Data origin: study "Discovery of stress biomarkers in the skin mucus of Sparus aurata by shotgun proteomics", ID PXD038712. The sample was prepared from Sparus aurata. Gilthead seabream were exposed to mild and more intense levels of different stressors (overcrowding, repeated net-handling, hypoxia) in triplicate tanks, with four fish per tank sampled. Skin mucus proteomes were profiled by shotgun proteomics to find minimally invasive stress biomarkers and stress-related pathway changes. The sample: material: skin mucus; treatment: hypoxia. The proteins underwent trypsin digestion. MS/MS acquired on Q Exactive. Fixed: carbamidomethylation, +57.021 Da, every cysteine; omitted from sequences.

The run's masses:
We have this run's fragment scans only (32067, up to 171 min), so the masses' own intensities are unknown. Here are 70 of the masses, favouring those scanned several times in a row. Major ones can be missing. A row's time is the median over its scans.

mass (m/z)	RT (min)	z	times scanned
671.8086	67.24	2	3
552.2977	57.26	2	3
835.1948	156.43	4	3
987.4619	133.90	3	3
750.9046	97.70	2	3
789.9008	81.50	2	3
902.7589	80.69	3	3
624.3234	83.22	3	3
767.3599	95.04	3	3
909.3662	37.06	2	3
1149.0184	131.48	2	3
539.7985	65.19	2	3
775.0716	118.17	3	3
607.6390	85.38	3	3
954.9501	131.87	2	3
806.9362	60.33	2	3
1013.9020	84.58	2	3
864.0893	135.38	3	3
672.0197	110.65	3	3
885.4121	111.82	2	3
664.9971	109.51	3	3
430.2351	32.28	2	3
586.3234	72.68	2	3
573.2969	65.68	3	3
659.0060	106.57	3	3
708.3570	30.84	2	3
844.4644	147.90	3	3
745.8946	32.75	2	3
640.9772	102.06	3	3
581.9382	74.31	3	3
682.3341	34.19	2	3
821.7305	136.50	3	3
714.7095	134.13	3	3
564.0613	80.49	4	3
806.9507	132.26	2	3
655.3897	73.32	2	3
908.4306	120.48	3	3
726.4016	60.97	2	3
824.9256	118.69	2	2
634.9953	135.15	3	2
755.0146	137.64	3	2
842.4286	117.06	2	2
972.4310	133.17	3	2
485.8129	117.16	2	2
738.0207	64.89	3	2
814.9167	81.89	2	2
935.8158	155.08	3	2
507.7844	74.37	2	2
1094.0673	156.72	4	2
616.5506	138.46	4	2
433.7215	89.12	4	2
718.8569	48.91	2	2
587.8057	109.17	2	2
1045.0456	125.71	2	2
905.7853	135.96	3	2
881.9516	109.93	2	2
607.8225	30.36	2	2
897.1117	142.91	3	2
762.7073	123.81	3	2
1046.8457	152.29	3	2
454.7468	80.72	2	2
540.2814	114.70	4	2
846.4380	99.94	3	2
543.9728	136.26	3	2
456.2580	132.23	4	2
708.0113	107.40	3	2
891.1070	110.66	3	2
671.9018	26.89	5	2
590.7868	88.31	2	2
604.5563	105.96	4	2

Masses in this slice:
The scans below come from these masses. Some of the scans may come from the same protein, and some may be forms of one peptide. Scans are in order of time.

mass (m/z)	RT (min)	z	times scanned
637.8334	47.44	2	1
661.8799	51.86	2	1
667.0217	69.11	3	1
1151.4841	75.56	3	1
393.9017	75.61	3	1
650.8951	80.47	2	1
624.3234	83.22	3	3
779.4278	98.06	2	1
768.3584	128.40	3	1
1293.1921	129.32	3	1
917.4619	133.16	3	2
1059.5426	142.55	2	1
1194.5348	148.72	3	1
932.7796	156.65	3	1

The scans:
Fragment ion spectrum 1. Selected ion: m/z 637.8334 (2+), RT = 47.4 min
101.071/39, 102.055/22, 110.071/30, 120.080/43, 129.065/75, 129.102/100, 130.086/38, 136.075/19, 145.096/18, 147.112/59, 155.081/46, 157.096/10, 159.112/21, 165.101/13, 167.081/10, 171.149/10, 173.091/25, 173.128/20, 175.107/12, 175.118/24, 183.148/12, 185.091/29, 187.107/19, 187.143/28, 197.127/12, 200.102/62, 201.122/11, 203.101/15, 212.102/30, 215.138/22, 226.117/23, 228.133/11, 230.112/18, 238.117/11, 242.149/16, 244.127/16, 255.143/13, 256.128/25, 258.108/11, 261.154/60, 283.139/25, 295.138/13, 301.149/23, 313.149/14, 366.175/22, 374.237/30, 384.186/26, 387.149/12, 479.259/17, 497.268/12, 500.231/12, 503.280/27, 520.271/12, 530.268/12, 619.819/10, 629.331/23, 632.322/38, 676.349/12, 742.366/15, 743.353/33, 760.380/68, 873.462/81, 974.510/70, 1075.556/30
Best hit: AGATTLQEELNK
How sure: confident
Runners-up: none
Source protein: Early endosome antigen 1 (EEA1, A0A671X967)
Assignments:
- 147.112: y1+
- 261.154: y2+
- 374.237: y3+
- 503.280: y4+
- 632.322: y5+
- 760.380: y6+
- 873.462: y7+
- 974.510: y8+
- 1075.556: y9+
- 129.065: b2+
- 200.102: b3+
- 301.149: b4+
- 129.102: y1-H2O+
- 130.086: y1-NH3+
- 244.127: y2-NH3+
- 742.366: y6-H2O+
- 743.353: y6-NH3+
- 283.139: b4-H2O+
- 384.186: b5-H2O+
- 497.268: b6-H2O+
- 101.071: a2+
- 145.096: internal AT-CO
- 155.081: internal AT-H2O
- 173.091: internal AT
- 175.107: internal TT-CO
- 185.091: internal TT-H2O
- 187.143: internal TL-CO
- 197.127: internal TL-H2O
- 203.101: internal TT
- 212.102: internal GAT-H2O
- 215.138: internal TL
- 228.133: internal LN
- 230.112: internal GAT
- 242.149: internal LQ
- 258.108: internal QE
- 387.149: internal QEE
- 500.231: internal LQEE
- 102.055: imm E

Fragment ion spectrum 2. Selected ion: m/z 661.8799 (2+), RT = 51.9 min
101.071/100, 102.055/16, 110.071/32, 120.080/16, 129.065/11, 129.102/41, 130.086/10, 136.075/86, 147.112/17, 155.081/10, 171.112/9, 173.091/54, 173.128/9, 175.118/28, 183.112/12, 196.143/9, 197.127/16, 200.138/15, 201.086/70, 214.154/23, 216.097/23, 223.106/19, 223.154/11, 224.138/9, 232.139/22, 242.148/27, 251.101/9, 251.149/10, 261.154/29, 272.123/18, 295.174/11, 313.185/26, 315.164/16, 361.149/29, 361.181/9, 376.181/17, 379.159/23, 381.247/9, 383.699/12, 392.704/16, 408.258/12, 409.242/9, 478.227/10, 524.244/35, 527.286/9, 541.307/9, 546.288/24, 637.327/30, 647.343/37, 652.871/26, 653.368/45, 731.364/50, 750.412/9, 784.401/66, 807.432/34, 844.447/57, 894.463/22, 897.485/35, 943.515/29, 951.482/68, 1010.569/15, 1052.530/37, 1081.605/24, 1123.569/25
Best hit: QLALLHTNSAVR
How sure: confident
Runners-up: none
Source protein: Eukaryotic translation initiation factor 3 subunit I (EIF3I, A0A671THB7)
Assignments:
- 175.118: y1+
- 647.343: y6+
- 784.401: y7+
- 392.704: y7++
- 897.485: y8+
- 1010.569: y9+
- 1081.605: y10+
- 541.307: y10++
- 242.148: b2+
- 313.185: b3+
- 383.699: y7-H2O++
- 224.138: b2-H2O+
- 295.174: b3-H2O+
- 408.258: b4-H2O+
- 409.242: b4-NH3+
- 101.071: a1+
- 214.154: a2+
- 652.871: precursor-H2O++
- 653.368: precursor-NH3++
- 110.071: imm H
Likely co-fragmented peptide: AEATGSGLIYEGR (2+), giving b2+ 201.086, y2+ 232.139, b3+ 272.123, y3+ 361.181, y4+ 524.244, y5+ 637.327, y6+ 750.412, y7+ 807.432, y8+ 894.463, y9+ 951.482, y10+ 1052.530, y11+ 1123.569

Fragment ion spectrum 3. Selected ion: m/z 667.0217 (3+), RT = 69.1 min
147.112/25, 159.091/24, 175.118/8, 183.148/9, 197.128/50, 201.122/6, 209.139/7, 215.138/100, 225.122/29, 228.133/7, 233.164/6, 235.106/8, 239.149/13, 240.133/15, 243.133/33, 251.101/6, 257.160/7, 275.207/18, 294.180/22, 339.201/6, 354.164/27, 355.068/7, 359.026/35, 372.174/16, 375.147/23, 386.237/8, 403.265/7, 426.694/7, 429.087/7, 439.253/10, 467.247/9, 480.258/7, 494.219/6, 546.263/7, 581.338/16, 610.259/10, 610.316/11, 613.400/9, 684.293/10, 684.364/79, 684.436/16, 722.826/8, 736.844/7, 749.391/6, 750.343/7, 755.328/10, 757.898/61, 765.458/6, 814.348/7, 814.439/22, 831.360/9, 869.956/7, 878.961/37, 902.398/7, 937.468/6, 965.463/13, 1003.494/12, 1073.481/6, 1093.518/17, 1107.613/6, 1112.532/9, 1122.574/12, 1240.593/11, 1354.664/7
Best hit: EIEIFPAERDDAPIQKK
How sure: confident
Runners-up: none
Source protein: Inositol-1-monophosphatase (LOC115570187, A0A671WGG2)
Assignments:
- 147.112: y1+
- 275.207: y2+
- 403.265: y3+
- 613.400: y5+
- 684.436: y6+
- 684.364: y12++
- 757.898: y13++
- 814.439: y14++
- 878.961: y15++
- 243.133: b2+
- 372.174: b3+
- 386.237: y3-NH3+
- 749.391: y13-NH3++
- 869.956: y15-H2O++
- 225.122: b2-H2O+
- 354.164: b3-H2O+
- 467.247: b4-H2O+
- 215.138: a2+
- 257.160: internal QK
- 339.201: internal PIQ
- 684.293: internal PAERDD

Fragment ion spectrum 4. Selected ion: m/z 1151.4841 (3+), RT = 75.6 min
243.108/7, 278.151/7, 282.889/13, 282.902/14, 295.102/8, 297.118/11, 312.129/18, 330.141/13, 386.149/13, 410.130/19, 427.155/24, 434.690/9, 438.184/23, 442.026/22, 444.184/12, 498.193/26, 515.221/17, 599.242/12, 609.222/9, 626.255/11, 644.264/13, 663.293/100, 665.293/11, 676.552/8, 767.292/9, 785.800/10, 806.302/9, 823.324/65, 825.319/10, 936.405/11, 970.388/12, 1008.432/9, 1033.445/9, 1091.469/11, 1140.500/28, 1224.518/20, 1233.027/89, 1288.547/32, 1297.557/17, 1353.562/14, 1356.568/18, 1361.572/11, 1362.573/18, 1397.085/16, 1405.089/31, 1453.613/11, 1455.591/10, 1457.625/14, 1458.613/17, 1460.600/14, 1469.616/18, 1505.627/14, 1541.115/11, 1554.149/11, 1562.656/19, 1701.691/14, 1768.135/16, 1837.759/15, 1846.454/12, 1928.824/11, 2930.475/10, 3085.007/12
Best hit: GGSQNAESEQPSTDLNHDQTSEGFICPQCMK
How sure: confident
Runners-up: none
Source protein: Early endosome antigen 1 (EEA1, A0A671X967)
Assignments:
- 278.151: y2+
- 438.184: y3+
- 663.293: y5+
- 823.324: y6+
- 936.405: y7+
- 1140.500: y9+
- 1356.568: y11+
- 1457.625: y12+
- 1837.759: y15+
- 1233.027: y21++
- 1361.572: y23++
- 1405.089: y24++
- 1469.616: y25++
- 330.141: b4+
- 444.184: b5+
- 515.221: b6+
- 644.264: b7+
- 806.302: y6-NH3+
- 1224.518: y21-NH3++
- 1288.547: y22-NH3++
- 1460.600: y25-H2O++
- 312.129: b4-H2O+
- 427.155: b5-NH3+
- 498.193: b6-NH3+
- 626.255: b7-H2O+
- 970.388: b10-H2O+
- 243.108: internal QN
- 386.149: internal CPQ

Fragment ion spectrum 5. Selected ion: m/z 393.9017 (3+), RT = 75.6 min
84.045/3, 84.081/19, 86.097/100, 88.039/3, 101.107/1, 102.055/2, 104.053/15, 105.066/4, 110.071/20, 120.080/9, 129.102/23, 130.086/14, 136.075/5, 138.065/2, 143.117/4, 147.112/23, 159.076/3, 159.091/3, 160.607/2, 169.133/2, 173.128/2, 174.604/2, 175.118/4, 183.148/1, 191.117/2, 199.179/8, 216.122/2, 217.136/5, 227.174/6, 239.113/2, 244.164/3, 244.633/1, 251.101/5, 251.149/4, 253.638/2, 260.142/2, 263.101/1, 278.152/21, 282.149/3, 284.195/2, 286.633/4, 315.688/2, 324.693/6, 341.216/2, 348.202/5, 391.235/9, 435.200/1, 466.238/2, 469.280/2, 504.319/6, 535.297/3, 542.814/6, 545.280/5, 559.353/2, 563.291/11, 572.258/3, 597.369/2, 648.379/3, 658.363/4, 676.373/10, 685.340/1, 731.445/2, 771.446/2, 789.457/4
Best hit: PLHTGGIIIMK
How sure: fairly confident
Runners-up: THLPVQFIPK (doubtful)
Another sequence also explains some of the peaks.
Assignments, assuming the first:
- 147.112: y1+
- 278.152: y2+
- 391.235: y3+
- 504.319: y4+
- 731.445: y7+
- 348.202: b3+
- 174.604: b3++
- 253.638: b5++
- 563.291: b6+
- 282.149: b6++
- 676.373: b7+
- 789.457: b8+
- 129.102: y1-H2O+
- 130.086: y1-NH3+
- 260.142: y2-H2O+
- 216.122: b4-H2O++
- 244.633: b5-H2O++
- 545.280: b6-H2O+
- 658.363: b7-H2O+
- 771.446: b8-H2O+
- 183.148: a2+
- 535.297: a6+
- 648.379: a7+
- 159.076: internal TG
- 199.179: internal II-CO
- 227.174: internal II
- 239.113: internal HT
- 251.149: internal LH
- 284.195: internal GII
- 341.216: internal GGII
- 84.081: imm K-NH3
- 86.097: imm L/I
- 101.107: imm K
- 104.053: imm M
- 110.071: imm H

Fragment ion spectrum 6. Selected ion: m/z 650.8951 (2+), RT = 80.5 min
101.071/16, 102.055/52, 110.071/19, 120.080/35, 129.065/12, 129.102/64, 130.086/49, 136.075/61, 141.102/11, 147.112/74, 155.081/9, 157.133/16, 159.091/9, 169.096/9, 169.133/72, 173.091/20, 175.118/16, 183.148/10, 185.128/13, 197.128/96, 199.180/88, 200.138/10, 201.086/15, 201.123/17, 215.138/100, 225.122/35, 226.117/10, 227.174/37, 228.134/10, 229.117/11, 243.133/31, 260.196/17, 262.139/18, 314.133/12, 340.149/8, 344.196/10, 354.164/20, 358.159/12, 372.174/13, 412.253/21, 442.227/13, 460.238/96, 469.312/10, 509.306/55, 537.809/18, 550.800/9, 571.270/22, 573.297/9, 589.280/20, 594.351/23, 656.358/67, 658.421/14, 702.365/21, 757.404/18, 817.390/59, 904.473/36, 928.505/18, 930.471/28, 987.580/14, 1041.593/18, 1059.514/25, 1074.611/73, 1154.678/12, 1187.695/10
Best hit: ILSTIDRELLK
How sure: confident
Runners-up: none
Source protein: 26S proteasome regulatory subunit 6B (PSMC4, A0A671Y2M8)
Assignments:
- 147.112: y1+
- 260.196: y2+
- 658.421: y5+
- 987.580: y8+
- 1074.611: y9+
- 537.809: y9++
- 1187.695: y10+
- 594.351: y10++
- 227.174: b2+
- 928.505: b8+
- 1041.593: b9+
- 1154.678: b10+
- 129.102: y1-H2O+
- 130.086: y1-NH3+
- 199.180: a2+
- 102.055: imm E

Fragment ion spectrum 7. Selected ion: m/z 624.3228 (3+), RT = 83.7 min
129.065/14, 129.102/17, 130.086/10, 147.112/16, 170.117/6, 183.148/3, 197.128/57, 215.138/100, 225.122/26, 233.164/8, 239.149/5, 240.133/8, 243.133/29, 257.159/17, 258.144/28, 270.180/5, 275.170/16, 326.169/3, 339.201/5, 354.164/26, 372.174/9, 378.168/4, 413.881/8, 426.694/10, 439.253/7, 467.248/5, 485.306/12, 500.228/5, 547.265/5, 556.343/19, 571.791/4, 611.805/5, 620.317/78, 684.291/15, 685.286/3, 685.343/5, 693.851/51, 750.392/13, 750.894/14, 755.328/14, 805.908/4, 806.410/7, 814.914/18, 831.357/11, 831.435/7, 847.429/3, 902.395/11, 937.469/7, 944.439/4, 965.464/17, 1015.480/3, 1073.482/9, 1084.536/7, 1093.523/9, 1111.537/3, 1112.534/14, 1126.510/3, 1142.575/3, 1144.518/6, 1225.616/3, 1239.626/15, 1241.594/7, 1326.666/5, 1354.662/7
Against scan 3, the neutral mass is about 128.10 Da lighter. Shared peaks include scan 3's b2+, b3+ and y1+. Shifted by that mass, divided by the ion's charge: scan 3's y3+ to 275.170 (y2+ here), y5+ to 485.306 (y4+ here), y6+ to 556.343 (y5+ here), y12++ to 620.317 (y11++ here), y13++ to 693.851 (y12++ here).
Best hit: EIEIFPAERDDAPIQK
How sure: confident
Runners-up: none
Source protein: Inositol-1-monophosphatase (LOC115570187, A0A671WGG2)
Assignments:
- 147.112: y1+
- 275.170: y2+
- 485.306: y4+
- 556.343: y5+
- 1142.575: y10+
- 571.791: y10++
- 1239.626: y11+
- 620.317: y11++
- 693.851: y12++
- 750.392: y13++
- 814.914: y14++
- 243.133: b2+
- 372.174: b3+
- 129.102: y1-H2O+
- 130.086: y1-NH3+
- 257.159: y2-H2O+
- 258.144: y2-NH3+
- 611.805: y11-NH3++
- 685.343: y12-NH3++
- 805.908: y14-H2O++
- 225.122: b2-H2O+
- 354.164: b3-H2O+
- 467.248: b4-H2O+
- 215.138: a2+
- 339.201: internal PIQ
- 684.291: internal PAERDD
- 750.894: y13++ iso1
- 806.410: y14-H2O++ iso1

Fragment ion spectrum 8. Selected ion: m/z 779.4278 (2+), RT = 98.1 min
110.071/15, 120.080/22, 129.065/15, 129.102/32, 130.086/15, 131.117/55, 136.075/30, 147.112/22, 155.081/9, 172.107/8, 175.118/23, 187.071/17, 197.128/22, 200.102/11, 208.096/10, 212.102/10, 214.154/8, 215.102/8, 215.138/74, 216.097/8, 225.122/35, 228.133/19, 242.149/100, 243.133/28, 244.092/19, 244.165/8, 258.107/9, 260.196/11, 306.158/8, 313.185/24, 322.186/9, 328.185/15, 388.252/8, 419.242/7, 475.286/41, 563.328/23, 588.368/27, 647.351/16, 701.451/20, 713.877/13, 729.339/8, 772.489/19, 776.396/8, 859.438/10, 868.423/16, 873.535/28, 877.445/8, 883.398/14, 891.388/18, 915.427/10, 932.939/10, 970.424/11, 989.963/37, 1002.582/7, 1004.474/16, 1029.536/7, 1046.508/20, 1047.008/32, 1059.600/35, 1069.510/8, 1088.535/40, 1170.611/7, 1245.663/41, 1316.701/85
Best hit: IQAGEGETALLSQLK
How sure: confident
Runners-up: none
Source protein: Early endosome antigen 1 (EEA1, A0A671X967)
Assignments:
- 147.112: y1+
- 260.196: y2+
- 388.252: y3+
- 475.286: y4+
- 588.368: y5+
- 701.451: y6+
- 772.489: y7+
- 873.535: y8+
- 1002.582: y9+
- 1059.600: y10+
- 1245.663: y12+
- 1316.701: y13+
- 242.149: b2+
- 313.185: b3+
- 129.102: y1-H2O+
- 130.086: y1-NH3+
- 713.877: y14-H2O++
- 225.122: b2-NH3+
- 214.154: a2+
- 129.065: internal AG
- 172.107: internal QA-CO
- 187.071: internal GE
- 200.102: internal QA
- 216.097: internal SQ
- 244.092: internal GEG
- 258.107: internal AGE
Likely co-fragmented peptide: EIINENYRVDPNTEVEIMR (3+), giving y1+ 175.118, b2+ 243.133, y2+ 306.158, y3+ 419.242, y5+ 647.351, y6+ 776.396, y7+ 877.445, y9+ 1088.535

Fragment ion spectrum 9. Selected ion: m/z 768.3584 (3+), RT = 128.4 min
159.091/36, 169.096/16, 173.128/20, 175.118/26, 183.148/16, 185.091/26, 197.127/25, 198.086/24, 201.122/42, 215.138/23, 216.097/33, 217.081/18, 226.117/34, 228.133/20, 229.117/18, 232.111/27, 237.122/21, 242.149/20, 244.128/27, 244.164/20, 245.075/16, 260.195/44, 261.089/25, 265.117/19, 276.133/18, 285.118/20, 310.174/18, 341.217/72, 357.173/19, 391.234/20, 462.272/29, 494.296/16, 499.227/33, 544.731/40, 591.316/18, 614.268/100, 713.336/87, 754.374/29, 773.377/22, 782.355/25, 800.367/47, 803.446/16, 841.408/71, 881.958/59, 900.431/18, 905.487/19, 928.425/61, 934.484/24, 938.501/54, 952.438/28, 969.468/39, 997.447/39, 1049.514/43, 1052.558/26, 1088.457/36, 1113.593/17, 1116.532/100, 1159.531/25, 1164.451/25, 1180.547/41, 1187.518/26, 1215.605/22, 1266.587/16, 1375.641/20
Best hit: CRAPEVSQCVFQSYEAMLK
How sure: confident
Runners-up: none
Source protein: AP complex subunit beta (AP1B1, A0A671V489)
Assignments:
- 260.195: y2+
- 391.234: y3+
- 462.272: y4+
- 591.316: y5+
- 754.374: y6+
- 841.408: y7+
- 969.468: y8+
- 1116.532: y9+
- 1215.605: y10+
- 1375.641: y11+
- 614.268: b5+
- 713.336: b6+
- 357.173: b6++
- 800.367: b7+
- 928.425: b8+
- 1088.457: b9+
- 544.731: b9++
- 1187.518: b10+
- 952.438: y8-NH3+
- 782.355: b7-H2O+
- 900.431: a8+
- 1159.531: a10+
- 169.096: internal AP
- 198.086: internal SQ-H2O
- 201.122: internal EV-CO
- 216.097: internal SQ
- 229.117: internal EV
- 276.133: internal FQ

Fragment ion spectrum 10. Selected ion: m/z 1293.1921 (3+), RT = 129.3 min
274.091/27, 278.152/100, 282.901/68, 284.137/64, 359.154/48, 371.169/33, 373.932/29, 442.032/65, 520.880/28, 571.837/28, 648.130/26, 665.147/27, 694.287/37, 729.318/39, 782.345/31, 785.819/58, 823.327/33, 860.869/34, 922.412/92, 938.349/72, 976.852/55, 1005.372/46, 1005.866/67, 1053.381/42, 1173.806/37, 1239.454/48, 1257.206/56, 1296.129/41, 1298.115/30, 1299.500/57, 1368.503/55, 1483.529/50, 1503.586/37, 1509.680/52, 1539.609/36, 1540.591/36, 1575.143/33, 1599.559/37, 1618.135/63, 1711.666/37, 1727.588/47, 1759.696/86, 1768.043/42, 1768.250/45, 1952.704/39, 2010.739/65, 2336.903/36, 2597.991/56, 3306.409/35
Best hit: TAADPWSAASQGHPQAYQGPGAEDDEWDDEWDDMK with an M+1 precursor
How sure: leaning
Runners-up: none
Source protein: Sorting nexin (SNX9, A0A671Y6U7), if the peptide is right
Assignments:
- 278.152: y2+
- 694.287: y5+
- 823.327: y6+
- 938.349: y7+
- 1053.381: y8+
- 1239.454: y9+
- 1368.503: y10+
- 1483.529: y11+
- 1727.588: y13+
- 1952.704: y16+
- 976.852: y16++
- 1005.372: y17++
- 1503.586: y26++
- 1618.135: y29++
- 1759.696: y31++
- 359.154: b4+
- 729.318: b7+
- 782.345: b8-H2O+
- 284.137: internal PW
- 371.169: internal PWS
- 1005.866: y17++ iso1

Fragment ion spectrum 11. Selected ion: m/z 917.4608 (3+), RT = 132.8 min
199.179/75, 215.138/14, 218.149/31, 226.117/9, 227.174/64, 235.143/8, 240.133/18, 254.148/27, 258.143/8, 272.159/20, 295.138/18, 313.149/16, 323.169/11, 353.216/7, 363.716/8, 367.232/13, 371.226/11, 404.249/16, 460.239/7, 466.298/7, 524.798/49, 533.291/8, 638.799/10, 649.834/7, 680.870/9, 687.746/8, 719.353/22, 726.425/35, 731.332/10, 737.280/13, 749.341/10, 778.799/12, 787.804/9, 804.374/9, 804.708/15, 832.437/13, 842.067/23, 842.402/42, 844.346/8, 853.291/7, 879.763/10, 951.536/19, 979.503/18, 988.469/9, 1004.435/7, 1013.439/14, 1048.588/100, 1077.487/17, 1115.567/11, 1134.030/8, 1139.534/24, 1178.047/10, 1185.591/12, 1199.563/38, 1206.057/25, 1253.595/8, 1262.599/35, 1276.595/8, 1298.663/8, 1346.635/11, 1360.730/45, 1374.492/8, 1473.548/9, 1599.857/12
Best hit: IIIGSLKEEFGEGTHCFIGEESVAK
How sure: confident
Runners-up: none
Source protein: Inositol-1-monophosphatase (LOC115570187, A0A671WGG2)
Assignments:
- 218.149: y2+
- 404.249: y4+
- 533.291: y5+
- 719.353: y7+
- 832.437: y8+
- 979.503: y9+
- 1139.534: y10+
- 1276.595: y11+
- 638.799: y11++
- 1013.439: y18++
- 1077.487: y19++
- 1134.030: y20++
- 1206.057: y22++
- 804.374: y22+++
- 1262.599: y23++
- 842.067: y23+++
- 879.763: y24+++
- 227.174: b2+
- 258.143: y5-H2O++
- 1004.435: y18-H2O++
- 1253.595: y23-H2O++
- 466.298: b5-H2O+
- 199.179: a2+
- 353.216: internal LKE-H2O
- 371.226: internal LKE
- 804.708: y22+++ iso1
- 842.402: y23+++ iso1

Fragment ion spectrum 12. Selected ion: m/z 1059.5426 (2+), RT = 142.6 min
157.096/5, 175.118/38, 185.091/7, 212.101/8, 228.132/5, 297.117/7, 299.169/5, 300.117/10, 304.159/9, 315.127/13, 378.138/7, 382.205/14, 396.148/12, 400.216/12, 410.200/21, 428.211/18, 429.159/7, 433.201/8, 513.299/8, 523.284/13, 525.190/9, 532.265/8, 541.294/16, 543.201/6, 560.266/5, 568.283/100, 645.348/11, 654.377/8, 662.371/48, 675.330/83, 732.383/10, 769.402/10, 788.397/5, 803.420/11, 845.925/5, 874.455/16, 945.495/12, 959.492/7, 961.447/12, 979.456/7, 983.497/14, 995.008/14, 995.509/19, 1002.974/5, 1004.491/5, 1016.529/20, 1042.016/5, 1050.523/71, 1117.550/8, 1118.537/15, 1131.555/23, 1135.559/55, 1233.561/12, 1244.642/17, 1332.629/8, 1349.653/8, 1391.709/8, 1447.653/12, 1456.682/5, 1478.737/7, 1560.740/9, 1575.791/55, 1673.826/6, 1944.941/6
Best hit: EAGGILLDVDGGPFDLMSRR
How sure: fairly confident
Runners-up: none
Source protein: Inositol-1-monophosphatase (LOC115570187, A0A671WGG2)
Assignments:
- 175.118: y1+
- 662.371: y5+
- 1135.559: y10+
- 568.283: y10++
- 1349.653: y12+
- 675.330: y12++
- 845.925: y15++
- 959.492: y18++
- 995.008: y19++
- 315.127: b4+
- 428.211: b5+
- 541.294: b6+
- 654.377: b7+
- 769.402: b8+
- 983.497: b10+
- 1456.682: b15+
- 532.265: y4-NH3+
- 645.348: y5-NH3+
- 1004.491: y8-NH3+
- 1117.550: y10-H2O+
- 1118.537: y10-NH3+
- 1233.561: y11-NH3+
- 1332.629: y12-NH3+
- 1447.653: y13-NH3+
- 1560.740: y14-NH3+
- 1673.826: y15-NH3+
- 297.117: b4-H2O+
- 410.200: b5-H2O+
- 523.284: b6-H2O+
- 400.216: a5+
- 513.299: a6+
- 1050.523: precursor-H2O++
- 212.101: internal GGP
- 228.132: internal GGI
- 299.169: internal AGGI
- 995.509: y19++ iso1

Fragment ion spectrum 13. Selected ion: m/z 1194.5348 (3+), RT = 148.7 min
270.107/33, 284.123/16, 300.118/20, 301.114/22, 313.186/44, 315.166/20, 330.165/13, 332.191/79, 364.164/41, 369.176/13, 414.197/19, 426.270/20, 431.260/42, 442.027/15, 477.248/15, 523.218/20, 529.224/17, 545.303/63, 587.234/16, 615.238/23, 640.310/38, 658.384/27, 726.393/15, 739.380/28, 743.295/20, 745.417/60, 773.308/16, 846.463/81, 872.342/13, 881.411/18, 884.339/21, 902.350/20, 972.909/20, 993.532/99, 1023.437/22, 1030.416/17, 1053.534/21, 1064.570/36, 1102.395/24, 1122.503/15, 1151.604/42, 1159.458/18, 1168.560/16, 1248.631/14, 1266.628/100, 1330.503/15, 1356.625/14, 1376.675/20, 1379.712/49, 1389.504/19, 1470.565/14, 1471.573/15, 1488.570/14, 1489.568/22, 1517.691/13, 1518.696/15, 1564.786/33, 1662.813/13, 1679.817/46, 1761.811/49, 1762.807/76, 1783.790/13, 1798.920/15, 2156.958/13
Best hit: unidentified

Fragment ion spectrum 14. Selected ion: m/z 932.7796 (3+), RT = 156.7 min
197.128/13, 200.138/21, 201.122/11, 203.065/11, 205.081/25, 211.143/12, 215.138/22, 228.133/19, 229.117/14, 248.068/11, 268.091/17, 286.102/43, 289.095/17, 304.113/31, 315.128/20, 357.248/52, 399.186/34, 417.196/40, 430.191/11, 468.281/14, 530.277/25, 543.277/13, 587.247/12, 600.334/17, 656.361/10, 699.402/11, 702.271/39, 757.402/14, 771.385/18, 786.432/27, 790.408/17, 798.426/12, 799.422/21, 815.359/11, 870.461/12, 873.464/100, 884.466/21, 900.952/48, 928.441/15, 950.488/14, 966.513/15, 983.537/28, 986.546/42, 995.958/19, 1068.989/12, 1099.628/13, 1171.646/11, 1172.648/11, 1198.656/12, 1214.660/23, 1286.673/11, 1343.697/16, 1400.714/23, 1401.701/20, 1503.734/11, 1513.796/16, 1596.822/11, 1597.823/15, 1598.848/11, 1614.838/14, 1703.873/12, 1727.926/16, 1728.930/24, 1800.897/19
Best hit: none found

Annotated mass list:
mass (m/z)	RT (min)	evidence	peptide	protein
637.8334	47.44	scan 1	AGATTLQEELNK	EEA1
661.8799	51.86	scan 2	QLALLHTNSAVR	EIF3I
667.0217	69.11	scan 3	EIEIFPAERDDAPIQKK	Inositol-1-monophosphatase (A0A671WGG2)
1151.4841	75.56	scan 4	GGSQNAESEQPSTDLNHDQTSEGFICPQCMK	EEA1
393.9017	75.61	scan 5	PLHTGGIIIMK	-
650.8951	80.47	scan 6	ILSTIDRELLK	PSMC4
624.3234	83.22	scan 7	EIEIFPAERDDAPIQK	Inositol-1-monophosphatase (A0A671WGG2)
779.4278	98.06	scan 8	IQAGEGETALLSQLK	EEA1
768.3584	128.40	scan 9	CRAPEVSQCVFQSYEAMLK	AP1B1
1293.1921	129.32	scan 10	TAADPWSAASQGHPQAYQGPGAEDDEWDDEWDDMK with an M+1 precursor (uncertain)	SNX9, if the peptide is right
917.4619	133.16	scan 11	IIIGSLKEEFGEGTHCFIGEESVAK	Inositol-1-monophosphatase (A0A671WGG2)
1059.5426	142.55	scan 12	EAGGILLDVDGGPFDLMSRR	Inositol-1-monophosphatase (A0A671WGG2)
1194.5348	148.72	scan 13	unassigned	-
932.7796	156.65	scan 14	unassigned	-

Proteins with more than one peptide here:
- Scans 1, 4 and 8: 3 peptides of Early endosome antigen 1 (EEA1, A0A671X967). These scans cover residues 13-43, 542-556 and 768-779 of its 1400 residues.
- Scans 3, 7, 11 and 12: 4 peptides of Inositol-1-monophosphatase (LOC115570187, A0A671WGG2). These scans cover residues 54-78, 233-252 and 268-284 of its 284 residues.